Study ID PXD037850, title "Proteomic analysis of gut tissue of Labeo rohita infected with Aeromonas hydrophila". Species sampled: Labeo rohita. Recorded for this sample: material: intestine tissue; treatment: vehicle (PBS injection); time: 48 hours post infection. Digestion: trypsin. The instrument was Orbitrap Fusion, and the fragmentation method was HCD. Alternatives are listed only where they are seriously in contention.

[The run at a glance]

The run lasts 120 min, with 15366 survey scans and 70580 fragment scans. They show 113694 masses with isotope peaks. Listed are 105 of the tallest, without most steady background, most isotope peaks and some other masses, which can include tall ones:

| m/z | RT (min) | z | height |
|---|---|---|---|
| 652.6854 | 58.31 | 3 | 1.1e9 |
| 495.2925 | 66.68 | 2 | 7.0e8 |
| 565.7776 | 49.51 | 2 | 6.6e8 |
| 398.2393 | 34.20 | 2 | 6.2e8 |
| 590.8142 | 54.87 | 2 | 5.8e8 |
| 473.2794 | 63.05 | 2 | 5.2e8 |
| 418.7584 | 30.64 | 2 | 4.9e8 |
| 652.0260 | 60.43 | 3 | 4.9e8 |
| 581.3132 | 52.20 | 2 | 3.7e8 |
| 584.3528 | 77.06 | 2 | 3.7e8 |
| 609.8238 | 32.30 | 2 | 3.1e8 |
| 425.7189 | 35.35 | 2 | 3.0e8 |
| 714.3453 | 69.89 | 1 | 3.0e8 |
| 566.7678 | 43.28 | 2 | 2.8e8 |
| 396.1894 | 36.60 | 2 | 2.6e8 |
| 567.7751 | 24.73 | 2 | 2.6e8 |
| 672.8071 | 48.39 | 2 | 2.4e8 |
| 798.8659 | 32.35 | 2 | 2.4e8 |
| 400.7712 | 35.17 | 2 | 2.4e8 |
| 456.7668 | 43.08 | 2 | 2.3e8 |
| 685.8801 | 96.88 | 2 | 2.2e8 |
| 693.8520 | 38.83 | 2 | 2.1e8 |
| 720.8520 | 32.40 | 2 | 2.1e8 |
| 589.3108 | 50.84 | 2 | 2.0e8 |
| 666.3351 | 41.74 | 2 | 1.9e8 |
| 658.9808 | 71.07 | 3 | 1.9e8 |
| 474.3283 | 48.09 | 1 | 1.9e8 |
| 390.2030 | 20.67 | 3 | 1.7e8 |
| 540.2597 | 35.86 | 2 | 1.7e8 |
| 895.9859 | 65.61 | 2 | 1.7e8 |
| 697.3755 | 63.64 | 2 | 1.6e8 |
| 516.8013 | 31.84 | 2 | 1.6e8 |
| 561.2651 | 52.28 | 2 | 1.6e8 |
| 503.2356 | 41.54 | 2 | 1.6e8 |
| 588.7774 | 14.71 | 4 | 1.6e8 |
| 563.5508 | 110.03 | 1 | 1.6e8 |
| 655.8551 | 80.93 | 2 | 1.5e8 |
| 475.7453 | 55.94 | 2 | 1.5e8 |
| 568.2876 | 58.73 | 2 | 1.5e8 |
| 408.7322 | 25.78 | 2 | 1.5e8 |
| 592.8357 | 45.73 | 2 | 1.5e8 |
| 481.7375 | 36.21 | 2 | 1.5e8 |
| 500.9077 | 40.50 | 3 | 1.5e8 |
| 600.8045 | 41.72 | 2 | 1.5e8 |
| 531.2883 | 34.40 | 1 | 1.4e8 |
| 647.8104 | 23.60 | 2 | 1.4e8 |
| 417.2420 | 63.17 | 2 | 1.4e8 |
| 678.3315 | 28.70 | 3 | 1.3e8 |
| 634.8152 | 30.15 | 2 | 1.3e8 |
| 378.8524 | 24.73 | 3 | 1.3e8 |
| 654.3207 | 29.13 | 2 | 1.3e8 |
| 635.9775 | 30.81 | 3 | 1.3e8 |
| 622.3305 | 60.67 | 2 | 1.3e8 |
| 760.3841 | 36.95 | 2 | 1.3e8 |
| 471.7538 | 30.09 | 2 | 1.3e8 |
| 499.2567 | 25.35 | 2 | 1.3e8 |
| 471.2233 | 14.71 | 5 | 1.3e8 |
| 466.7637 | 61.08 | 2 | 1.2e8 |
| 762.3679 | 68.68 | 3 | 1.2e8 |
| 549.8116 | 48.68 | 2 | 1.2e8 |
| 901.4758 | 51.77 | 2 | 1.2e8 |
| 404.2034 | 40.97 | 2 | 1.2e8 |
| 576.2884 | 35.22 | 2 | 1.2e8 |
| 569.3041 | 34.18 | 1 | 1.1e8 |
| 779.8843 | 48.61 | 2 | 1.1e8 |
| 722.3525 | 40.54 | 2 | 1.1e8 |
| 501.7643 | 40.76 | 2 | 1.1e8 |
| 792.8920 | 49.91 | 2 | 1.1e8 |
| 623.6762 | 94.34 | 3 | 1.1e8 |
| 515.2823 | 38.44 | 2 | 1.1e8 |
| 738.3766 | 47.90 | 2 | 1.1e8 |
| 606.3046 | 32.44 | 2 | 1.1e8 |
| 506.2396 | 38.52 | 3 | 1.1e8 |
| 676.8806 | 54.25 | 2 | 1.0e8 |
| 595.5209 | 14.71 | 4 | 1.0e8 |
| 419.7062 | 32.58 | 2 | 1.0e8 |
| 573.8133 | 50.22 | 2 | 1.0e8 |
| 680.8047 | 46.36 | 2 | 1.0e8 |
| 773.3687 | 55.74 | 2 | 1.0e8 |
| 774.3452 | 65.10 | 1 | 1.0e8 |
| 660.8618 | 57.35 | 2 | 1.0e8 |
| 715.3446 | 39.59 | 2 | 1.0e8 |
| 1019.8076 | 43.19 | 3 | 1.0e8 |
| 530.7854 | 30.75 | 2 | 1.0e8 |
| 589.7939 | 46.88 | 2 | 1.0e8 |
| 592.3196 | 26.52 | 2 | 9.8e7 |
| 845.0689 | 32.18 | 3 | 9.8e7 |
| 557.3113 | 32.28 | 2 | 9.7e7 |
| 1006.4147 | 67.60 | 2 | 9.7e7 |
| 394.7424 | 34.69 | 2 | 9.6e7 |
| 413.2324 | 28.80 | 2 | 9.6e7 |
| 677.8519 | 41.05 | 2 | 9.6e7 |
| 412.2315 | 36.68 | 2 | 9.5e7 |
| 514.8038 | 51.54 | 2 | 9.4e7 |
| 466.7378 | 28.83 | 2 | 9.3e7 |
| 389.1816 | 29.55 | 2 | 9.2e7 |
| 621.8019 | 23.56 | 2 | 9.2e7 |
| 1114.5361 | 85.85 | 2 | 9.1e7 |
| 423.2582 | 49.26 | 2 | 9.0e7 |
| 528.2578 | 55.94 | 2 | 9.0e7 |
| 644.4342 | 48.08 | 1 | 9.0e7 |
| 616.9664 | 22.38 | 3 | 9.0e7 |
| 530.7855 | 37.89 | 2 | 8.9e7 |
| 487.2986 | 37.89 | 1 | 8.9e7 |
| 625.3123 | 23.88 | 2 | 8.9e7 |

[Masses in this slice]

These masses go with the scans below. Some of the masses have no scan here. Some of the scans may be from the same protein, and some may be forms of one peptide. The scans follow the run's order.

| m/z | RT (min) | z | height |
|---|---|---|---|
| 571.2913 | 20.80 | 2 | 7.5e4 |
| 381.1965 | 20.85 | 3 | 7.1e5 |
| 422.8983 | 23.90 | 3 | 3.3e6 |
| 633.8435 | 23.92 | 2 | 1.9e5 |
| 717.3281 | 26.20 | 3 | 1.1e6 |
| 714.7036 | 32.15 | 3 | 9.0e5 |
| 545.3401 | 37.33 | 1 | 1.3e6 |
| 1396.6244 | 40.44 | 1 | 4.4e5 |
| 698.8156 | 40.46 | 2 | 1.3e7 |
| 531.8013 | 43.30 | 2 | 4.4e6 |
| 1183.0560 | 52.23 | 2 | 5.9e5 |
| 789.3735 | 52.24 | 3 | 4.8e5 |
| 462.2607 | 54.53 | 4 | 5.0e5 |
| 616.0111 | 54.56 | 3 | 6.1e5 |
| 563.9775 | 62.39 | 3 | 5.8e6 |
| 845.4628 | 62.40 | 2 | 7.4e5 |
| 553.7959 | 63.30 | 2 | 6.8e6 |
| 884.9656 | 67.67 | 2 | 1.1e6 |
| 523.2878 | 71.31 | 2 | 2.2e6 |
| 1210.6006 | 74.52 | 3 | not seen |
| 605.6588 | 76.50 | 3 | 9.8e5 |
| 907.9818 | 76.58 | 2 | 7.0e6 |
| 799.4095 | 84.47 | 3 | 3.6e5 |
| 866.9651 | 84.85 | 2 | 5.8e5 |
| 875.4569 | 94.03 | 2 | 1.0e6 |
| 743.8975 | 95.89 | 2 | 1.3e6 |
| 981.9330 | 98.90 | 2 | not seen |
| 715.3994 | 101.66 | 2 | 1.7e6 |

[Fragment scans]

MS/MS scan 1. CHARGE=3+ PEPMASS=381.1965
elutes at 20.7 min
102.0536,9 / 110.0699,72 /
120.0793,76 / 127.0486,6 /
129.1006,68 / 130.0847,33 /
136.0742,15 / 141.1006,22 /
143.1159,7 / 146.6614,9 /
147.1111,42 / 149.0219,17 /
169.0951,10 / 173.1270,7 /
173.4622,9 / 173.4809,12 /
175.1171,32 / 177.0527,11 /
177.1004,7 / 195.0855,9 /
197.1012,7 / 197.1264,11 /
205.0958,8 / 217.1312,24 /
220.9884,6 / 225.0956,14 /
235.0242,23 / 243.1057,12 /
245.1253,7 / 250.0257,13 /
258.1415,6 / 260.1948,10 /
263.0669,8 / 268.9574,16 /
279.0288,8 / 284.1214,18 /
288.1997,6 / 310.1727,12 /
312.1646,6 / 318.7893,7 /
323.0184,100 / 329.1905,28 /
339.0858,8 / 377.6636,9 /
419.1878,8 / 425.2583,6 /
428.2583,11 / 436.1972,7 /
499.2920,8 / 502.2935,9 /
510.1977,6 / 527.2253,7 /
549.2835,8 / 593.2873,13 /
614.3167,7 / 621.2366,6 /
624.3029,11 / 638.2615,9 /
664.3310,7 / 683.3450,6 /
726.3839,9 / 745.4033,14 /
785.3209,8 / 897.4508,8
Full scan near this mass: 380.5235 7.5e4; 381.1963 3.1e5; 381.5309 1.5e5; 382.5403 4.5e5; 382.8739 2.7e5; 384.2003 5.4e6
Ions assigned:
m/z 110.07: H immonium
m/z 120.08: F immonium
m/z 129.10: y1-18
m/z 130.08: y1-17
m/z 147.11: y1
m/z 217.13: a2
m/z 245.13: b2
m/z 260.19: y2
m/z 377.66: b7^2
m/z 502.29: y4
m/z 726.38: y6
m/z 897.45: y8
Candidates, best first:
* PFGNSHNQLK (0.99)
Protein: creatine kinase (ROHU_021938, A0A498MSZ6)

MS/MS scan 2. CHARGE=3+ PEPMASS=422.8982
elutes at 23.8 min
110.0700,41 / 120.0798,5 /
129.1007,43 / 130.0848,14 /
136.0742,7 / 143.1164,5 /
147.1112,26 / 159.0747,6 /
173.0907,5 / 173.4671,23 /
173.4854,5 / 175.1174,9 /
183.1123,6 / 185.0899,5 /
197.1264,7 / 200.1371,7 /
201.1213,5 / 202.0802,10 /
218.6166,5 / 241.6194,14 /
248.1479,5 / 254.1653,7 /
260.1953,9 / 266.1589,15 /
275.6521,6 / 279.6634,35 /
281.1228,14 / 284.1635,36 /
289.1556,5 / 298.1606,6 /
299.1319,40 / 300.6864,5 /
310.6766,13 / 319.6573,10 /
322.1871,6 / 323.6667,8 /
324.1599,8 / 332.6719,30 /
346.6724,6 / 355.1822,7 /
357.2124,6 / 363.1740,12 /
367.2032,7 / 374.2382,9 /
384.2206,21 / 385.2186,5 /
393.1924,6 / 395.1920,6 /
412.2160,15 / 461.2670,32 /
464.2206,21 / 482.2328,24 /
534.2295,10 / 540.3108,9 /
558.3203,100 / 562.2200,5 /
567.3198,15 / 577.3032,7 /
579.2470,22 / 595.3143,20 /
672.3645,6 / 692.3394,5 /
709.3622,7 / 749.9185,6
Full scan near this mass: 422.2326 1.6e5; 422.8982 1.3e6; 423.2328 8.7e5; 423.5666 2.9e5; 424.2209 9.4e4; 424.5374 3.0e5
Ions assigned:
m/z 110.07: H immonium
m/z 129.10: y1-18
m/z 130.08: y1-17
m/z 147.11: y1
m/z 185.09: internal PS
m/z 202.08: internal SN
m/z 241.62: b4^2
m/z 248.15: b2-18
m/z 260.20: y2
m/z 266.16: b2
m/z 279.66: y5^2
m/z 281.12: internal NPS-18
m/z 289.16: b5-18^2
m/z 298.16: b5^2
m/z 299.13: internal NPS
m/z 346.67: b6-17^2
m/z 355.18: b6^2
m/z 357.21: y3-17
m/z 367.20: b3
m/z 374.24: y3
m/z 384.22: y7-18^2
m/z 395.19: b7-17^2
m/z 412.22: internal LNPS
m/z 461.27: y4
m/z 464.22: b4-18
m/z 482.23: b4
m/z 540.31: y5-18
m/z 558.32: y5
m/z 567.32: a5
m/z 577.30: b5-18
m/z 595.31: b5
m/z 672.36: y6
m/z 692.34: b6-17
m/z 709.36: b6
Candidates, best first:
* HKTDLNPSNLK (0.99)
Protein: creatine kinase (ROHU_021938, A0A498MSZ6)

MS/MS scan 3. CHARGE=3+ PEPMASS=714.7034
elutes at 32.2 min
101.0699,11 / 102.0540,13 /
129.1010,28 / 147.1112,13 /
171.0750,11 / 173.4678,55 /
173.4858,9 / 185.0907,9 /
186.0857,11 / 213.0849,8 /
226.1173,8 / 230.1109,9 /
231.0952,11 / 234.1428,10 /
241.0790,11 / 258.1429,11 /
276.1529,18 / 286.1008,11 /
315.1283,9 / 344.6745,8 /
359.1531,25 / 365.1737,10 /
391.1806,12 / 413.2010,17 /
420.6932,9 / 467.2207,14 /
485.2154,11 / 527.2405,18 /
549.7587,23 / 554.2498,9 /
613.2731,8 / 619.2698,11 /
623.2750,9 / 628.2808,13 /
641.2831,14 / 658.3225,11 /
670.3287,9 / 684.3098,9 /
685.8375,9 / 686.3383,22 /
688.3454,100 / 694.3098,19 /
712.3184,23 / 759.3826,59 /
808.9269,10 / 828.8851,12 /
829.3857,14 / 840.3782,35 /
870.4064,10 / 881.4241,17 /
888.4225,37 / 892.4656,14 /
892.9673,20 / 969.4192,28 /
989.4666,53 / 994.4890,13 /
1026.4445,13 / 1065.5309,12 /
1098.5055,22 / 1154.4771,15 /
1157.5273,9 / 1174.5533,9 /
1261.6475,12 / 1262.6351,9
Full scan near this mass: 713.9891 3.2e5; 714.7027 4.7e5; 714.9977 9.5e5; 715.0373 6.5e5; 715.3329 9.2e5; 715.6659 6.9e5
Ions assigned:
m/z 102.05: E immonium
m/z 129.10: y1-18
m/z 147.11: y1
m/z 171.08: b3-18^2
m/z 226.12: b2-18
m/z 234.14: y2
m/z 359.15: b3
m/z 527.24: b5
m/z 881.42: b8
m/z 892.47: y18^2
m/z 892.97: y18^2+i
m/z 994.49: y10
m/z 1065.53: y11
m/z 1261.65: y13
Candidates, best first:
* KDDPAPEKPVATTEASTVASK (0.90)
Protein: Calphotin-like isoform X1 (ROHU_010073, A0A498LYL1)

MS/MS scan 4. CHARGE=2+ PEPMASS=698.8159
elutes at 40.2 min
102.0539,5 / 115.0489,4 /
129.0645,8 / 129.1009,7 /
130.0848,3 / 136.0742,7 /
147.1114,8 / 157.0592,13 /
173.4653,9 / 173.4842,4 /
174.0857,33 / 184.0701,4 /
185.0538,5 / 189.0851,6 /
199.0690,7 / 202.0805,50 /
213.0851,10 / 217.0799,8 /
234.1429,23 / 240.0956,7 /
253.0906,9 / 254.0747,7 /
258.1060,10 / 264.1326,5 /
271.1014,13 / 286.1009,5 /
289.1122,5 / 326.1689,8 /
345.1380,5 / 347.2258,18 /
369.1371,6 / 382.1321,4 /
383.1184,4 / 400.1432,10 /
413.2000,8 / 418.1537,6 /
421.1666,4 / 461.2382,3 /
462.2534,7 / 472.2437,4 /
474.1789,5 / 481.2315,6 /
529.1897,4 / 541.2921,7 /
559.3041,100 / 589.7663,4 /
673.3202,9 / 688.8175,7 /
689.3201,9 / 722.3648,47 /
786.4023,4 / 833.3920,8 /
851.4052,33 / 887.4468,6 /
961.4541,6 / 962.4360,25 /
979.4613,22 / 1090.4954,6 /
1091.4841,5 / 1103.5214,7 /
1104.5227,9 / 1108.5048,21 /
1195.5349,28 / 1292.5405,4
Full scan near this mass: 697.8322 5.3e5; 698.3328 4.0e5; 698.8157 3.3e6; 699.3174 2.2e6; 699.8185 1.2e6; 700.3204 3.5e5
Ions assigned:
m/z 102.05: E immonium
m/z 129.10: y1-18
m/z 130.08: y1-17
m/z 136.07: Y immonium
m/z 147.11: y1
m/z 174.09: a2
m/z 184.07: b2-18
m/z 185.05: b2-17
m/z 189.09: internal SE-28
m/z 199.07: internal SE-18
m/z 202.08: b2
m/z 213.09: internal PD
m/z 217.08: internal SE
m/z 234.14: y2
m/z 240.10: internal EQ-18
m/z 258.11: internal EQ
m/z 271.10: b3-18
m/z 289.11: b3
m/z 326.17: internal PDL
m/z 345.14: internal SEQ
m/z 347.23: y3
m/z 400.14: b4-18
m/z 413.20: internal PDLS
m/z 418.15: b4
m/z 421.17: internal QEY
m/z 462.25: y4
m/z 474.18: internal SEQE
m/z 481.23: y8-18^2
m/z 529.19: b5-17
m/z 541.29: y5-18
m/z 559.30: y5
m/z 722.36: y6
m/z 833.39: y7-18
m/z 851.41: y7
m/z 961.45: y8-18
m/z 962.44: y8-17
m/z 979.46: y8
m/z 1090.50: y9-18
m/z 1091.48: y9-17
m/z 1108.50: y9
m/z 1195.53: y10
Candidates, best first:
* NSSEQEYPDLSK (0.99)
Protein: creatine kinase (ROHU_021938, A0A498MSZ6)

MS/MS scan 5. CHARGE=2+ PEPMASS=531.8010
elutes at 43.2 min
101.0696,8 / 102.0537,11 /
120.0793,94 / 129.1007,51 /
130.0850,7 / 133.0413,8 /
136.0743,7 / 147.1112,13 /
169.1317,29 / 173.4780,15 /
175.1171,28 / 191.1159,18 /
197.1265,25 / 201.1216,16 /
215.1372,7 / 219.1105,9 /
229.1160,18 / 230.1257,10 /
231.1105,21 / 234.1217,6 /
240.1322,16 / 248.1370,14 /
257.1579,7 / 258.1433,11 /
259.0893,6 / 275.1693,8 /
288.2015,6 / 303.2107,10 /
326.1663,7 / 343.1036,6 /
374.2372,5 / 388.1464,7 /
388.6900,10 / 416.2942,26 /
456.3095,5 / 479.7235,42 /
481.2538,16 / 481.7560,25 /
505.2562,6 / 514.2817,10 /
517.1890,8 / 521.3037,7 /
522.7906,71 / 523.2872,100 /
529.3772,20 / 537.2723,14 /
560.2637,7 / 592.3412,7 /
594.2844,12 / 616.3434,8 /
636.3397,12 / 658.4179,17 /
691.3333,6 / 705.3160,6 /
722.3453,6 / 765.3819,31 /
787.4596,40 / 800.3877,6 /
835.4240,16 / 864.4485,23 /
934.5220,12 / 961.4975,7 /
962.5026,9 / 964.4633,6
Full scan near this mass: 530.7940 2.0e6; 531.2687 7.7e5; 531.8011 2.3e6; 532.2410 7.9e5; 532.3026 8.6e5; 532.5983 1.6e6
Ions assigned:
m/z 101.07: a1
m/z 102.05: E immonium
m/z 120.08: F immonium
m/z 175.12: y1
m/z 248.14: a2
m/z 259.09: internal EE
m/z 303.21: y2
m/z 388.15: b3-17
m/z 416.29: y3
m/z 517.19: b4-17
m/z 522.79: precursor-18^2
m/z 523.29: precursor-17^2
m/z 529.38: y4
m/z 658.42: y5
m/z 787.46: y6
m/z 934.52: y7
Candidates, best first:
* QFEEILKR (0.99)
Protein: creatine kinase (ROHU_021938, A0A498MSZ6)
Probable co-eluting peptide: VPVEVAYQR, charge 2, m/z 530.79; its peaks: b2 197.13, y4 537.27, y5 636.34, y6 765.38, y7 864.45, y8 961.50

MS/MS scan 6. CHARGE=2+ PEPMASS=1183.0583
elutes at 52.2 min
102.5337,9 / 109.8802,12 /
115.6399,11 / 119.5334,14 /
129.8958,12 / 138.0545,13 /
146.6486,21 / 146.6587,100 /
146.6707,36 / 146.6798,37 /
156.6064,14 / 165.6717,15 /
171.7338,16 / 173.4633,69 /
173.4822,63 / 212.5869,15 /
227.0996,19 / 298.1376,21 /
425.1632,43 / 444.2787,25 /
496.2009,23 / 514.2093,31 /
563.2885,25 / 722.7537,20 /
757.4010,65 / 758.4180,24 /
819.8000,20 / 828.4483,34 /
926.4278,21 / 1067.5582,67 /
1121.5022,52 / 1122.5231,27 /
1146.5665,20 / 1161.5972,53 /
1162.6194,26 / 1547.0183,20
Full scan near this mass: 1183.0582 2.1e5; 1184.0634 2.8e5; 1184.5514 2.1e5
Ions assigned:
m/z 227.10: b2
m/z 298.14: internal APE
m/z 425.16: b4-18
m/z 444.28: y4
m/z 496.20: b5-18
m/z 514.21: b5
m/z 757.40: y7
m/z 828.45: y8
m/z 926.43: y19^2
m/z 1067.56: y11
Candidates, best first:
* EPTDAPEASAAEEPAAAPESPVTK (0.90)
Protein: Calphotin-like isoform X1 (ROHU_010073, A0A498LYL1)

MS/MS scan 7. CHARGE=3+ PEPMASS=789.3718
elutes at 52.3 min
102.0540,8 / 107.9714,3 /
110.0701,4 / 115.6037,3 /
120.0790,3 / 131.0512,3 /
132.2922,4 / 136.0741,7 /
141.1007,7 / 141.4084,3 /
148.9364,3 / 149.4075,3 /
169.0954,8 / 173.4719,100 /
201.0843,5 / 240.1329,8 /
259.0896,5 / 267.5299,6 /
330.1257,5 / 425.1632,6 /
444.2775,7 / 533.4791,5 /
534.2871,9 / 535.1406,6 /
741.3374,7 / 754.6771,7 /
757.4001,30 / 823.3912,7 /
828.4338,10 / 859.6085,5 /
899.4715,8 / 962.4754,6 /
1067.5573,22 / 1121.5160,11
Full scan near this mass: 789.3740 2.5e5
Ions assigned:
m/z 102.05: a1
m/z 240.13: internal PAA
m/z 330.13: internal AEE
m/z 425.16: b4-18
m/z 444.28: y4
m/z 534.29: y11^2
m/z 757.40: y7
m/z 828.43: y8
m/z 899.47: y9
m/z 1067.56: y11
Candidates, best first:
* EPTDAPEASAAEEPAAAPESPVTK via the M+1 peak (0.60)
* anything else (0.40)
Protein: Calphotin-like isoform X1 (ROHU_010073, A0A498LYL1), if the peptide is right

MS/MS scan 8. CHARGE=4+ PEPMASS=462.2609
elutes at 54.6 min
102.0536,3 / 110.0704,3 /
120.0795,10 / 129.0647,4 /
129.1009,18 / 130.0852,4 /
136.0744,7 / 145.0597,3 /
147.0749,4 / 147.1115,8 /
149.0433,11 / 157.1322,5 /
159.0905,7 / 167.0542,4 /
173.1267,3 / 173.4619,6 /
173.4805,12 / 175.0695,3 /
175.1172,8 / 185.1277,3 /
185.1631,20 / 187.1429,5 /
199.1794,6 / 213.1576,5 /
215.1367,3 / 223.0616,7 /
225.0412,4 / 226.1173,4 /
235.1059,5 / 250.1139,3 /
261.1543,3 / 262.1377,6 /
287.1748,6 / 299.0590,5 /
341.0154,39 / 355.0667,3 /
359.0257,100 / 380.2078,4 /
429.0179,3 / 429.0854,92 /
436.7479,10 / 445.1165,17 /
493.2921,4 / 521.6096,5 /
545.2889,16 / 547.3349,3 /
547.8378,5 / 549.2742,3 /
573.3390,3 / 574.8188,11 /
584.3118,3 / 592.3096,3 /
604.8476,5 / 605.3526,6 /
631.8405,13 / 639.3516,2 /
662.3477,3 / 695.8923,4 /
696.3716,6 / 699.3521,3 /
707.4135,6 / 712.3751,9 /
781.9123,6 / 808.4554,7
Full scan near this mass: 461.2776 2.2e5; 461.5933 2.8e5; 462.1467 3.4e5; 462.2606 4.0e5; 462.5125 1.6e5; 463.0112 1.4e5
Ions assigned:
m/z 102.05: E immonium
m/z 136.07: Y immonium
m/z 175.12: y1
m/z 185.16: a2
m/z 213.16: b2
m/z 287.17: y4^2
m/z 380.21: y6^2
m/z 436.75: y7^2
m/z 493.29: y8^2
m/z 521.61: y13^3
m/z 545.29: y14^3
m/z 573.34: y4
m/z 574.82: y9^2
m/z 631.84: y10^2
m/z 695.89: y11^2
m/z 781.91: y13^2
Candidates, best first:
* VLAGDKNYILADELRR (0.99)
Protein: Alpha-actinin-1 (H4Q32_009431, A0ABQ8M520)

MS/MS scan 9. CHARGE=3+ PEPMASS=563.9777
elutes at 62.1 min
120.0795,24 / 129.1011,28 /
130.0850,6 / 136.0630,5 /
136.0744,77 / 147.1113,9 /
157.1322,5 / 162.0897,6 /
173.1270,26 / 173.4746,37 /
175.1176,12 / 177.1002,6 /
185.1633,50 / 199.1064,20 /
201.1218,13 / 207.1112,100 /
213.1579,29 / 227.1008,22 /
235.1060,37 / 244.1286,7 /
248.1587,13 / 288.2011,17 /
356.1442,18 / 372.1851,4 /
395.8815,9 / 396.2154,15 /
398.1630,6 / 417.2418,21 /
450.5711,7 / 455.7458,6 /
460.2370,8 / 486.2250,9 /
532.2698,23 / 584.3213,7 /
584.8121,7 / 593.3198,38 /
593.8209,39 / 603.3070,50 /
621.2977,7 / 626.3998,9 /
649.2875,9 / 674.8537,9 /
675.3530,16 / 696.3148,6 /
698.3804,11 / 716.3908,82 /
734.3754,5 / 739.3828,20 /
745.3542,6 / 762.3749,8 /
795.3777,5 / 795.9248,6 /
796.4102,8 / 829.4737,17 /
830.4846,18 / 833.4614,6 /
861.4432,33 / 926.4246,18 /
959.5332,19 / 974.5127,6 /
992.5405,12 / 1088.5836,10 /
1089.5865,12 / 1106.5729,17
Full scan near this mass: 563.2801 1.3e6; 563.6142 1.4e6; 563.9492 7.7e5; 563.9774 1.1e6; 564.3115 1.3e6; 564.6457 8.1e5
Against scan 8, this peptide measures about 156.10 Da lighter. Shared peaks include that scan's b2 and y1. Moved by the same mass: that scan's y4 to 417.24 (y3 here).
Ions assigned:
m/z 136.07: Y immonium
m/z 175.12: y1
m/z 185.16: a2
m/z 213.16: b2
m/z 244.13: internal DK
m/z 288.20: y2
m/z 372.19: internal AGDK
m/z 417.24: y3
m/z 532.27: y4
m/z 603.31: y5
m/z 675.35: y11^2
m/z 698.38: b7
m/z 716.39: y6
m/z 739.38: y13^2
m/z 795.92: y14^2
m/z 829.47: y7
m/z 830.48: y7+i
m/z 861.44: b8
m/z 992.54: y8
m/z 1106.57: y9
Candidates, best first:
* VLAGDKNYILADELR (0.99)
Protein: Alpha-actinin-1 (H4Q32_009431, A0ABQ8M520)

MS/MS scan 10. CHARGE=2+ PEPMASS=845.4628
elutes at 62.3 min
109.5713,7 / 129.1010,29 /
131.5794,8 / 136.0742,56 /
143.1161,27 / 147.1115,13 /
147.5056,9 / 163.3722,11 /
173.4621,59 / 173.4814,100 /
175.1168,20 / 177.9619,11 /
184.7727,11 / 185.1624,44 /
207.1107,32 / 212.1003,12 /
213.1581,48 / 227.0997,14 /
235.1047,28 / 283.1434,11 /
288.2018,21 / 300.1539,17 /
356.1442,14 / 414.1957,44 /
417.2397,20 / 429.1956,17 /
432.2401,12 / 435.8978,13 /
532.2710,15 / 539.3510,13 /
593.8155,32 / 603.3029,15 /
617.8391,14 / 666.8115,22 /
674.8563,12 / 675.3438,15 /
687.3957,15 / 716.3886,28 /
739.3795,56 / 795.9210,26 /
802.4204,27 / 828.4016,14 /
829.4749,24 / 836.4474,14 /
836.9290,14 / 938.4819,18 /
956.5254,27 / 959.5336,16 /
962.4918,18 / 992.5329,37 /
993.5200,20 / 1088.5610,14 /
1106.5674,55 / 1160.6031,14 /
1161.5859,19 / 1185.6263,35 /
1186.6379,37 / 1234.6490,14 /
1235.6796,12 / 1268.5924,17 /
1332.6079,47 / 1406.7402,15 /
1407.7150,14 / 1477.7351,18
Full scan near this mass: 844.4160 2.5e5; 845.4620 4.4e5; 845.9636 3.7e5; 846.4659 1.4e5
Same neutral mass as scan 9, in a different charge state and at about the same time. Recurring here: scan 9's y5, y6, y7, y8, y9, y11^2, y13^2 and y14^2.
Ions assigned:
m/z 136.07: Y immonium
m/z 175.12: y1
m/z 185.16: a2
m/z 213.16: b2
m/z 288.20: y2
m/z 300.15: internal LAD
m/z 417.24: y3
m/z 429.20: internal LADE
m/z 532.27: y4
m/z 603.30: y5
m/z 617.84: y10^2
m/z 675.34: y11^2
m/z 716.39: y6
m/z 739.38: y13^2
m/z 795.92: y14^2
m/z 829.47: y7
m/z 836.45: precursor-18^2
m/z 836.93: precursor-17^2
m/z 956.53: b9-18
m/z 992.53: y8
m/z 1088.56: y9-18
m/z 1106.57: y9
m/z 1234.65: y10
m/z 1406.74: y12
m/z 1477.74: y13
Candidates, best first:
* VLAGDKNYILADELR (0.99)
Protein: Alpha-actinin-1 (H4Q32_009431, A0ABQ8M520)

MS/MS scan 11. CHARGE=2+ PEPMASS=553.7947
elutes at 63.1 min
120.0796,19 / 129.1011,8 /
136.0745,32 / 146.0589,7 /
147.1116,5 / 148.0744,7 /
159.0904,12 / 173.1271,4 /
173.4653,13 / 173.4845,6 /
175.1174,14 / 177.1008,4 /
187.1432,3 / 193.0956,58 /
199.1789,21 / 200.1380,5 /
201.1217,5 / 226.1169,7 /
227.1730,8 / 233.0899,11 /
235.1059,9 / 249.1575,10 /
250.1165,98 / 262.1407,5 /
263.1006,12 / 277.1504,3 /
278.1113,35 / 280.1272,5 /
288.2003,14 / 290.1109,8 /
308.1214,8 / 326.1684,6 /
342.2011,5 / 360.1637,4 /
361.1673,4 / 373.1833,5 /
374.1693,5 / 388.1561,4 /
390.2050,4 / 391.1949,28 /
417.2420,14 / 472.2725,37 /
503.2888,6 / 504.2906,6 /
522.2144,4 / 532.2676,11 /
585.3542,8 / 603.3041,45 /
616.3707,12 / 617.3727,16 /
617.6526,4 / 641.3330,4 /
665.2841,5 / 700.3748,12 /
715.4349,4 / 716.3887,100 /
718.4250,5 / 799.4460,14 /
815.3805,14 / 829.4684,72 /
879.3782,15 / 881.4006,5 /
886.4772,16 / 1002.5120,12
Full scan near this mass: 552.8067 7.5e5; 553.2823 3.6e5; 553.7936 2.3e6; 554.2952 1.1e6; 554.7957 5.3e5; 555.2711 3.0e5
Compared with scan 10, the neutral mass is about 583.34 Da lighter. The peaks in common include scan 10's y1, y2, y3, y4, y5, y6 and y7.
Ions assigned:
m/z 136.07: Y immonium
m/z 175.12: y1
m/z 199.18: internal IL-28
m/z 227.17: internal IL
m/z 249.16: internal YI-28
m/z 250.12: a2
m/z 277.15: internal YI
m/z 278.11: b2
m/z 288.20: y2
m/z 373.18: b3-18
m/z 374.17: b3-17
m/z 391.19: b3
m/z 417.24: y3
m/z 532.27: y4
m/z 603.30: y5
m/z 716.39: y6
m/z 829.47: y7
Candidates, best first:
* NYILADELR (0.99)
Protein: Alpha-actinin-1 (H4Q32_009431, A0ABQ8M520)

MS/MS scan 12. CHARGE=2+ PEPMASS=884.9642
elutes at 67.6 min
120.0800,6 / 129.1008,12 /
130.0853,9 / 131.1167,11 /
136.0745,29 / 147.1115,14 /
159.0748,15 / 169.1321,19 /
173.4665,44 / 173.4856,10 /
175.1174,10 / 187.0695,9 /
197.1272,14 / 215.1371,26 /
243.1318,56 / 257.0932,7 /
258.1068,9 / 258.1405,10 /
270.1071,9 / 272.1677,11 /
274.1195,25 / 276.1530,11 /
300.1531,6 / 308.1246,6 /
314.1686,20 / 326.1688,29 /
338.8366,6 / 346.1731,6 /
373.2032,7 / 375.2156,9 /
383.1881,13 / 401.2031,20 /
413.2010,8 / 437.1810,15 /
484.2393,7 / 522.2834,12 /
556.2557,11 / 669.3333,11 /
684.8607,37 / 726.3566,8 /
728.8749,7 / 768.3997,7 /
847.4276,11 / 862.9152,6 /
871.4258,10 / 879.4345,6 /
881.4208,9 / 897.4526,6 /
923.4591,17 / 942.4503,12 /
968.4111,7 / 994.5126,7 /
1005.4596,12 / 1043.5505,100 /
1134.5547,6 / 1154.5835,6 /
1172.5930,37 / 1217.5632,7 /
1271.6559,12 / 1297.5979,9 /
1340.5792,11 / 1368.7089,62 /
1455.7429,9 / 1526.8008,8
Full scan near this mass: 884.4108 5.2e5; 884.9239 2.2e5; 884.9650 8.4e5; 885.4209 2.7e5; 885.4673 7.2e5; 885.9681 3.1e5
Ions assigned:
m/z 129.10: y1-18
m/z 130.09: y1-17
m/z 147.11: y1
m/z 159.07: internal AS
m/z 169.13: internal PV-28
m/z 197.13: internal PV
m/z 215.14: a2
m/z 243.13: b2
m/z 258.14: y2-18
m/z 276.15: y2
m/z 314.17: b3
m/z 326.17: internal PVE
m/z 373.20: a4
m/z 375.22: y3
m/z 383.19: b4-18
m/z 401.20: b4
m/z 413.20: internal SPVE
m/z 522.28: y9^2
m/z 556.26: internal PVTEE
m/z 684.86: y12^2
m/z 726.36: b7
m/z 847.43: y7
m/z 1043.55: y9
m/z 1134.55: b11-18
m/z 1154.58: y10-18
m/z 1172.59: y10
m/z 1271.66: y11
m/z 1368.71: y12
m/z 1455.74: y13
m/z 1526.80: y14
Candidates, best first:
* LEASPVEPVTEEIVEK (0.99)
Protein: Calphotin-like isoform X1 (ROHU_010073, A0A498LYL1)

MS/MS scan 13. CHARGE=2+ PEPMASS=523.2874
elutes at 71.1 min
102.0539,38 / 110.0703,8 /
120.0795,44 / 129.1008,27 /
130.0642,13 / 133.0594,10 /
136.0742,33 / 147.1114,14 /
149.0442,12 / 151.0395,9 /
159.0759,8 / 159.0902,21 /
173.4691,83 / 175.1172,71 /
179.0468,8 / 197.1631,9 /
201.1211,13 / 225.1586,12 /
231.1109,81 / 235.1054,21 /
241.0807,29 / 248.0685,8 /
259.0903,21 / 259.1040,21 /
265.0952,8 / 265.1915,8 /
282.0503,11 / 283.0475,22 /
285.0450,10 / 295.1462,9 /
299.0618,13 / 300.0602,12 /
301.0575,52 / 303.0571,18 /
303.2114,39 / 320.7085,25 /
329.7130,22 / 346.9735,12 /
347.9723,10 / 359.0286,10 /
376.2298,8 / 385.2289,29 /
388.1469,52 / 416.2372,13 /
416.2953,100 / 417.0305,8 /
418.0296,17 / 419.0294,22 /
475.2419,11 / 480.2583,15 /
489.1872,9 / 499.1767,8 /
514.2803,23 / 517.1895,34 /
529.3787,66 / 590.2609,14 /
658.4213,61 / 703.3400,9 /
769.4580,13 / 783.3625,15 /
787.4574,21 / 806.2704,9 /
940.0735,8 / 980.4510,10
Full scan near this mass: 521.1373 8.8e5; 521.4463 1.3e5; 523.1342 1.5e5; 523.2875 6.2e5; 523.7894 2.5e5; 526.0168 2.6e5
Against scan 5, the neutral mass is about 17.03 Da lighter. Shared peaks include that scan's y1, y2, y3, y4, y5 and y6.
Ions assigned:
m/z 102.05: E immonium
m/z 120.08: F immonium
m/z 175.12: y1
m/z 231.11: a2
m/z 241.08: internal EE-18
m/z 259.09: internal EE
m/z 259.10: b2
m/z 265.19: y4^2
m/z 303.21: y2
m/z 320.71: y5-18^2
m/z 329.71: y5^2
m/z 385.23: y6-18^2
m/z 388.15: b3
m/z 416.30: y3
m/z 499.18: b4-18
m/z 514.28: precursor-18^2
m/z 517.19: b4
m/z 529.38: y4
m/z 658.42: y5
m/z 769.46: y6-18
m/z 787.46: y6
Candidates, best first:
* [-17.0265]-QFEEILKR (0.99)
Protein: creatine kinase (ROHU_021938, A0A498MSZ6)

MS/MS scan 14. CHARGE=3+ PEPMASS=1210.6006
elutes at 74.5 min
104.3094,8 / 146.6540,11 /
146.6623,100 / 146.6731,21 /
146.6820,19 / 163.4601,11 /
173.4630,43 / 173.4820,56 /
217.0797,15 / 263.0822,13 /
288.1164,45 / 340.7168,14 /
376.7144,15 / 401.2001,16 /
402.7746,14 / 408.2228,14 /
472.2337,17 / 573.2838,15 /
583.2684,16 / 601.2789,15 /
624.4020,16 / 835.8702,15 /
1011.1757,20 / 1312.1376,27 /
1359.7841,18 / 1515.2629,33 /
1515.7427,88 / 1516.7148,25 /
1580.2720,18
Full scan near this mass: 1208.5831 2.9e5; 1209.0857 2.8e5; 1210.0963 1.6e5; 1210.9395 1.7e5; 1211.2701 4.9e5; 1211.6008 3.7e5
Ions assigned:
m/z 217.08: b2
m/z 288.12: b3
m/z 401.20: b4
m/z 408.22: internal PPAAA
m/z 472.23: b5
m/z 573.28: a6
m/z 583.27: b6-18
m/z 601.28: b6
m/z 624.40: y6
m/z 1359.78: y13
m/z 1515.26: y30^2
Candidates, best first:
* SEALAEPPAAAPEEHASAPEAEDPAPVLEEPVLAPK (0.60)
* anything else (0.40)
Protein: Calphotin-like isoform X1 (ROHU_010073, A0A498LYL1), if the peptide is right

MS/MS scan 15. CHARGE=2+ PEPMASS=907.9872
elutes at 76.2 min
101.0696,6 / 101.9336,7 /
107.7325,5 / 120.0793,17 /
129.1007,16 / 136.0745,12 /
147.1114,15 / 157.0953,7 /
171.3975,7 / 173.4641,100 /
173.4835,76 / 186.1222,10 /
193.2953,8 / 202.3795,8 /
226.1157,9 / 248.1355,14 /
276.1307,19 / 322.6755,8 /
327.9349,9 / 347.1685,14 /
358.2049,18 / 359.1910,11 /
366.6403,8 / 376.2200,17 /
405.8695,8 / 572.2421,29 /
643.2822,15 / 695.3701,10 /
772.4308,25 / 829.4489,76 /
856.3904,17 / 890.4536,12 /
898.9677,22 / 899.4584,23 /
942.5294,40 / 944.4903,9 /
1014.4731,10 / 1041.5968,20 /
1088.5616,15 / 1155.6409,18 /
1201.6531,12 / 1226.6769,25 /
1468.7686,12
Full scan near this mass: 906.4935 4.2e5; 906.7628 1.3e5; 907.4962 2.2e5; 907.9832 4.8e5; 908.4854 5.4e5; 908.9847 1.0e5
Ions assigned:
m/z 101.07: a1
m/z 120.08: F immonium
m/z 129.10: y1-18
m/z 147.11: y1
m/z 248.14: a2
m/z 276.13: b2
m/z 347.17: b3
m/z 358.20: y3-18
m/z 359.19: y3-17
m/z 376.22: y3
m/z 572.24: b5-17
m/z 643.28: b6-17
m/z 772.43: y6
m/z 829.45: y7
m/z 856.39: b8-17
m/z 898.97: precursor-18^2
m/z 899.46: precursor-17^2
m/z 942.53: y8
m/z 1041.60: y9
m/z 1155.64: y10
m/z 1226.68: y11
m/z 1468.77: y13
Candidates, best first:
* QFANQANVIGPWIQTK (0.90)
Protein: Alpha-actinin-1 (H4Q32_009431, A0ABQ8M520)

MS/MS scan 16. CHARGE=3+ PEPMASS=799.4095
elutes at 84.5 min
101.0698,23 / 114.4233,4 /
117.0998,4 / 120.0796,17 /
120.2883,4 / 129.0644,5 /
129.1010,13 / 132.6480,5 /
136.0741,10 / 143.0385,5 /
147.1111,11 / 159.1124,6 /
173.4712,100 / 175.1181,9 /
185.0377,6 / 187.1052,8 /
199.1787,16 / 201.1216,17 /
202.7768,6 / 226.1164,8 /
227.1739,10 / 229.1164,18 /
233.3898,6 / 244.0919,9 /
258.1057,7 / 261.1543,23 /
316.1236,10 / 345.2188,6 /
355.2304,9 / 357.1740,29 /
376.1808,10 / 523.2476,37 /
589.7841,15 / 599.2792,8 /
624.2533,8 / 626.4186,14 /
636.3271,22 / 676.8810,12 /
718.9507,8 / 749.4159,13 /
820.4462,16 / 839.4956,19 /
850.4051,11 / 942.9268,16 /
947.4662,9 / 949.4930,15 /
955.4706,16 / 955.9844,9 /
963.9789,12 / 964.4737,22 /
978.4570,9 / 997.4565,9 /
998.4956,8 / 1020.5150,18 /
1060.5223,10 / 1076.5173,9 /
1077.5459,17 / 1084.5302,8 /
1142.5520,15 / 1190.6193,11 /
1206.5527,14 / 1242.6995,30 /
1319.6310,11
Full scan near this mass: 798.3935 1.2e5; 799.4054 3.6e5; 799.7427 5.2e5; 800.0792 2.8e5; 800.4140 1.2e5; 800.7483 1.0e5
Ions assigned:
m/z 101.07: Q immonium
m/z 120.08: F immonium
m/z 129.10: y1-18
m/z 147.11: y1
m/z 201.12: a2
m/z 229.12: b2
m/z 261.15: y2
m/z 355.23: internal QLI
m/z 357.17: b3
m/z 376.18: y3
m/z 523.25: y4
m/z 636.33: y5
m/z 749.42: y6
m/z 820.45: y7
m/z 949.49: y8
m/z 955.47: y16-17^2
m/z 963.98: y16^2
m/z 964.47: y16^2+i
m/z 1020.52: y17^2
m/z 1060.52: y9-17
m/z 1077.55: y9
m/z 1084.53: y18^2
m/z 1190.62: y10
m/z 1206.55: b10
m/z 1319.63: b11
Candidates, best first:
* IDQLEGDH[+57.0215]QLIQEALIFDNK (0.55)
* IDQLE[+57.0215]GDHQLIQEALIFDNK (0.10)
* IDQLEGD[+57.0215]HQLIQEALIFDNK (0.10)
* anything else (0.25)
Protein: Alpha-actinin-1 (H4Q32_009431, A0ABQ8M520), if the peptide is right

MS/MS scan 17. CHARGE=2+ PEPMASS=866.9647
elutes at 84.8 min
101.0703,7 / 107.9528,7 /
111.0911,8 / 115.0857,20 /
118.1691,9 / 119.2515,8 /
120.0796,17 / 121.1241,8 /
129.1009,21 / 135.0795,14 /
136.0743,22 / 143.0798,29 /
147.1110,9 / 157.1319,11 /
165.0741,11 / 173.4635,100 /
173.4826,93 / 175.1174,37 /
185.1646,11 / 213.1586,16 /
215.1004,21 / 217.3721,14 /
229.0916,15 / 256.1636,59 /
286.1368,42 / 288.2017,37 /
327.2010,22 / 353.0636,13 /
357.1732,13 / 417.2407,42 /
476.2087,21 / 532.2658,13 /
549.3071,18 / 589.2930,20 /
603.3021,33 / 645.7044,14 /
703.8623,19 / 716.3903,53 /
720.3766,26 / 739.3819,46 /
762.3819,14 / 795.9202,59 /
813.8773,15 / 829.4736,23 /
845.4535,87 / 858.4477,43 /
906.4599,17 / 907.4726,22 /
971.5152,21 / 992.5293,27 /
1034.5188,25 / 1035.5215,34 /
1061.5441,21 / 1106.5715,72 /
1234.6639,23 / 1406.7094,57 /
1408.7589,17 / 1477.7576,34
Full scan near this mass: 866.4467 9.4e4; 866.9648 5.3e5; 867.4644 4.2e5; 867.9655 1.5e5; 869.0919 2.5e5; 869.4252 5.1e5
Relative to scan 9, this peptide measures about 43.00 Da heavier. Shared peaks include that scan's y4, y5, y6, y7, y8, y9, y13^2 and y14^2. Shifted by that mass: scan 9's b2 to 256.16.
Ions assigned:
m/z 115.09: a1
m/z 136.07: Y immonium
m/z 143.08: b1
m/z 175.12: y1
m/z 256.16: b2
m/z 288.20: y2
m/z 327.20: b3
m/z 357.17: internal LAGD
m/z 417.24: y3
m/z 532.27: y4
m/z 603.30: y5
m/z 703.86: y12^2
m/z 716.39: y6
m/z 739.38: y13^2
m/z 795.92: y14^2
m/z 829.47: y7
m/z 858.45: precursor-17^2
m/z 992.53: y8
m/z 1106.57: y9
m/z 1234.66: y10
m/z 1406.71: y12
m/z 1477.76: y13
Candidates, best first:
* [+43.0058]-VLAGDKNYILADELR (0.90)
Protein: Alpha-actinin-1 (H4Q32_009431, A0ABQ8M520)

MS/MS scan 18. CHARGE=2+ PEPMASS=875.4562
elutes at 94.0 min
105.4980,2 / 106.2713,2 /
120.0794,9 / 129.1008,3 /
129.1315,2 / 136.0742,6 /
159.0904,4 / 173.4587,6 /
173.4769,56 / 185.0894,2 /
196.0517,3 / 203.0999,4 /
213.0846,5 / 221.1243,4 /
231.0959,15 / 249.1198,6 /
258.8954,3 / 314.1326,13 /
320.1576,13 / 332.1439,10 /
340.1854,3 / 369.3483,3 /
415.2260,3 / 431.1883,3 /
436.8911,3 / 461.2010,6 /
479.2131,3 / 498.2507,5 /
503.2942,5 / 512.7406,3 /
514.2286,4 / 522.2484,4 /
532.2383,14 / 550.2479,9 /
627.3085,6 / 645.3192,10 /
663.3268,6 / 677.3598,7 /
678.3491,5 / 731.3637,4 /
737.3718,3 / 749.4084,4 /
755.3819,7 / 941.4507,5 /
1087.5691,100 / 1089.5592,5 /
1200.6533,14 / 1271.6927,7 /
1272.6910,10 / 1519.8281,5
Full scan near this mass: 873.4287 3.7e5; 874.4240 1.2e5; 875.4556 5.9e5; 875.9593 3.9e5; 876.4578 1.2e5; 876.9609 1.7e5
Ions assigned: -
Candidates, best first: not identified

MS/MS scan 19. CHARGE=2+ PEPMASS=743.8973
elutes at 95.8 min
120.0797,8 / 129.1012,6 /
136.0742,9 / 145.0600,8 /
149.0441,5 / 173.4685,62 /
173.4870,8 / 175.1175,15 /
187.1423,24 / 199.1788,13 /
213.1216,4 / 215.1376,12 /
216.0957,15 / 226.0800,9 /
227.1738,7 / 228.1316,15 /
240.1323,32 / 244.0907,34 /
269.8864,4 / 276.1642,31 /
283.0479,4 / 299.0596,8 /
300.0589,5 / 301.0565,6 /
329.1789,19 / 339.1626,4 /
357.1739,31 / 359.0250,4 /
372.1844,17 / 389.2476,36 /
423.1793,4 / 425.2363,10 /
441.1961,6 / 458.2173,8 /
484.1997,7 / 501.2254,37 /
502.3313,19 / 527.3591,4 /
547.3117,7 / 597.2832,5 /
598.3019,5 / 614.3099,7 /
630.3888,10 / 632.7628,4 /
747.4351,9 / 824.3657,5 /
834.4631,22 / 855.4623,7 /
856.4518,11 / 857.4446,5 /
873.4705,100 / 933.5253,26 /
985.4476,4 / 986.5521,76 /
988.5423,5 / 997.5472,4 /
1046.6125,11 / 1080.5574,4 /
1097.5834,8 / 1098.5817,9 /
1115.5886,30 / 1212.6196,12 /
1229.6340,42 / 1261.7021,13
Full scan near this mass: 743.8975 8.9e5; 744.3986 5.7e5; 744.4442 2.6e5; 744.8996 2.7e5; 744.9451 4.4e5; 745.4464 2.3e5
Ions assigned:
m/z 145.06: b1
m/z 175.12: y1
m/z 187.14: internal LT-28
m/z 199.18: internal IL-28
m/z 215.14: internal LT
m/z 216.10: internal NE-28
m/z 226.08: internal NE-18
m/z 227.17: internal IL
m/z 228.13: internal IN
m/z 240.13: b2-18
m/z 244.09: internal NE
m/z 276.16: y2
m/z 339.16: internal INE-18
m/z 357.17: internal INE
m/z 372.18: b3
m/z 389.25: y3
m/z 484.20: b4-17
m/z 501.23: b4
m/z 502.33: y4
m/z 597.28: b5-17
m/z 614.31: b5
m/z 630.39: y5
m/z 855.46: y7-18
m/z 856.45: y7-17
m/z 873.47: y7
m/z 985.45: b8
m/z 986.55: y8
m/z 1097.58: y9-18
m/z 1098.58: y9-17
m/z 1115.59: y9
m/z 1212.62: y10-17
m/z 1229.63: y10
Candidates, best first:
* [+43.0058]-TINEIENQILTR (0.90)
Protein: Alpha-actinin-1 (H4Q32_009431, A0ABQ8M520)

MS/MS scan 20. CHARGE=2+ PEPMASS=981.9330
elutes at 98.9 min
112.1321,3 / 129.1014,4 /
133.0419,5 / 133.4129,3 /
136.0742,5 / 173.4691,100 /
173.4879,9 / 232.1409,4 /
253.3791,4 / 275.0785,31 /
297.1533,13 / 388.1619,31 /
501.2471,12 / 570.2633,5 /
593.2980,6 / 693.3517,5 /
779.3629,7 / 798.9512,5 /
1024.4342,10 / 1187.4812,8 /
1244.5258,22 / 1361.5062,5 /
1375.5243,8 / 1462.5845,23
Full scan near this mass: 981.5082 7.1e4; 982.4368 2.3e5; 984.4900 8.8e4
Ions assigned:
m/z 133.04: C(cam) immonium
m/z 136.07: Y immonium
m/z 275.08: b2
m/z 388.16: b3
m/z 501.25: b4
m/z 570.26: b5-18
m/z 593.30: y5
m/z 779.36: y7
m/z 1024.43: y9
m/z 1244.53: y11
m/z 1462.58: y13
Candidates, best first:
* [+43.0058]-AC[+57.0215]LISMGYNMGEAEFAR (0.40)
* anything else (0.60)
Protein: Alpha-actinin-1 (H4Q32_009431, A0ABQ8M520), if the peptide is right

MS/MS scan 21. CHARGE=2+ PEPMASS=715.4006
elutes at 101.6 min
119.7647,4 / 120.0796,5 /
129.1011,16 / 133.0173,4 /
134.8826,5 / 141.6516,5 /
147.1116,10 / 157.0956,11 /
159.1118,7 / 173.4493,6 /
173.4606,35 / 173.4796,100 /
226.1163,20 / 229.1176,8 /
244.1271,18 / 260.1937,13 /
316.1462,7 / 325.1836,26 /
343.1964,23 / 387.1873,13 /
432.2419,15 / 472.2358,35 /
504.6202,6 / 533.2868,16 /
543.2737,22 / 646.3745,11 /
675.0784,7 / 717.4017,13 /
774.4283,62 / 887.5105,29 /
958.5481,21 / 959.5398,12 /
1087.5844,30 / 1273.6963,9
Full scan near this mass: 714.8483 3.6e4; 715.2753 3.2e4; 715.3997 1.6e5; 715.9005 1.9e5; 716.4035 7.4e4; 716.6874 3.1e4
Ions assigned:
m/z 129.10: a1
m/z 147.11: y1
m/z 157.10: b1
m/z 226.12: b2-18
m/z 229.12: internal VE
m/z 244.13: b2
m/z 260.19: y2
m/z 316.15: internal SVE
m/z 325.18: b3-18
m/z 343.20: b3
m/z 432.24: y4
m/z 472.24: b4
m/z 533.29: y5
m/z 543.27: b5
m/z 646.37: y6
m/z 717.40: y7
m/z 774.43: y8
m/z 887.51: y9
m/z 958.55: y10
m/z 1087.58: y11
m/z 1273.70: y13
Candidates, best first:
* [+43.0058]-LSVEALGALTGDLK (0.90)
Protein: creatine kinase (ROHU_021938, A0A498MSZ6)

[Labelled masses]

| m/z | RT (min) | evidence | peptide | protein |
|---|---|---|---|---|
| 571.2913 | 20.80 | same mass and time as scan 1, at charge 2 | PFGNSHNQLK | creatine kinase (A0A498MSZ6) |
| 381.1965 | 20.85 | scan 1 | PFGNSHNQLK | creatine kinase (A0A498MSZ6) |
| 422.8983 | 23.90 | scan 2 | HKTDLNPSNLK | creatine kinase (A0A498MSZ6) |
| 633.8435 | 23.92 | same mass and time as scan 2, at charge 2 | HKTDLNPSNLK | creatine kinase (A0A498MSZ6) |
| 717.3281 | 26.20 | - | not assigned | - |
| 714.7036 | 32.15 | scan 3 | KDDPAPEKPVATTEASTVASK | Calphotin-like isoform X1 (A0A498LYL1) |
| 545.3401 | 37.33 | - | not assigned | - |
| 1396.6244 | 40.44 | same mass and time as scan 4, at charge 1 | NSSEQEYPDLSK | creatine kinase (A0A498MSZ6) |
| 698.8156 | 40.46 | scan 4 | NSSEQEYPDLSK | creatine kinase (A0A498MSZ6) |
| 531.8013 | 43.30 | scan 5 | QFEEILKR | creatine kinase (A0A498MSZ6) |
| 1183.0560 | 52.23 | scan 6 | EPTDAPEASAAEEPAAAPESPVTK | Calphotin-like isoform X1 (A0A498LYL1) |
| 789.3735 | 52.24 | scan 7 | EPTDAPEASAAEEPAAAPESPVTK via the M+1 peak (uncertain) | Calphotin-like isoform X1 (A0A498LYL1), if the peptide is right |
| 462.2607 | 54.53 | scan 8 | VLAGDKNYILADELRR | Alpha-actinin-1 (A0ABQ8M520) |
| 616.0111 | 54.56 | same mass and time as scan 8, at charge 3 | VLAGDKNYILADELRR | Alpha-actinin-1 (A0ABQ8M520) |
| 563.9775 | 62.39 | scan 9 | VLAGDKNYILADELR | Alpha-actinin-1 (A0ABQ8M520) |
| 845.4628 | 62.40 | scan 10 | VLAGDKNYILADELR | Alpha-actinin-1 (A0ABQ8M520) |
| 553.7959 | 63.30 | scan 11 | NYILADELR | Alpha-actinin-1 (A0ABQ8M520) |
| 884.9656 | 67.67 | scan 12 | LEASPVEPVTEEIVEK | Calphotin-like isoform X1 (A0A498LYL1) |
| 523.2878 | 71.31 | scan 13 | [-17.0265]-QFEEILKR | creatine kinase (A0A498MSZ6) |
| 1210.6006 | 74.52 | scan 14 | SEALAEPPAAAPEEHASAPEAEDPAPVLEEPVLAPK (uncertain) | Calphotin-like isoform X1 (A0A498LYL1), if the peptide is right |
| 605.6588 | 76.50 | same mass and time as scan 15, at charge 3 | QFANQANVIGPWIQTK | Alpha-actinin-1 (A0ABQ8M520) |
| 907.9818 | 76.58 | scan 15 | QFANQANVIGPWIQTK | Alpha-actinin-1 (A0ABQ8M520) |
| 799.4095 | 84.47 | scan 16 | IDQLEGDH[+57.0215]QLIQEALIFDNK (uncertain) | Alpha-actinin-1 (A0ABQ8M520), if the peptide is right |
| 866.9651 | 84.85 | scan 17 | [+43.0058]-VLAGDKNYILADELR | Alpha-actinin-1 (A0ABQ8M520) |
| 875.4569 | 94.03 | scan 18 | not assigned | - |
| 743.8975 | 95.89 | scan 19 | [+43.0058]-TINEIENQILTR | Alpha-actinin-1 (A0ABQ8M520) |
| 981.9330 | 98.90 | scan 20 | [+43.0058]-AC[+57.0215]LISMGYNMGEAEFAR (only a guess) | Alpha-actinin-1 (A0ABQ8M520), if the peptide is right |
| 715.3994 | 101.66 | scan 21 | [+43.0058]-LSVEALGALTGDLK | creatine kinase (A0A498MSZ6) |

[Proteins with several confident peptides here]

- Scans 1, 2, 4, 5, 13 and 21: 5 peptides of creatine kinase (ROHU_021938, A0A498MSZ6). These scans cover residues 2-11, 14-25, 154-164, 205-218 and 355-362 of its 429 residues.
- Scans 3, 6 and 12: 3 peptides of Calphotin-like isoform X1 (ROHU_010073, A0A498LYL1). These scans cover residues 81-101, 151-174 and 342-357 of its 575 residues. Scans 7 and 14 may belong here too.
- Scans 8, 9, 10, 11, 15, 17 and 19: 5 peptides of Alpha-actinin-1 (H4Q32_009431, A0ABQ8M520). These scans cover residues 694-709, 787-798 and 977-992 of its 1034 residues. Scans 16 and 20 may belong here too.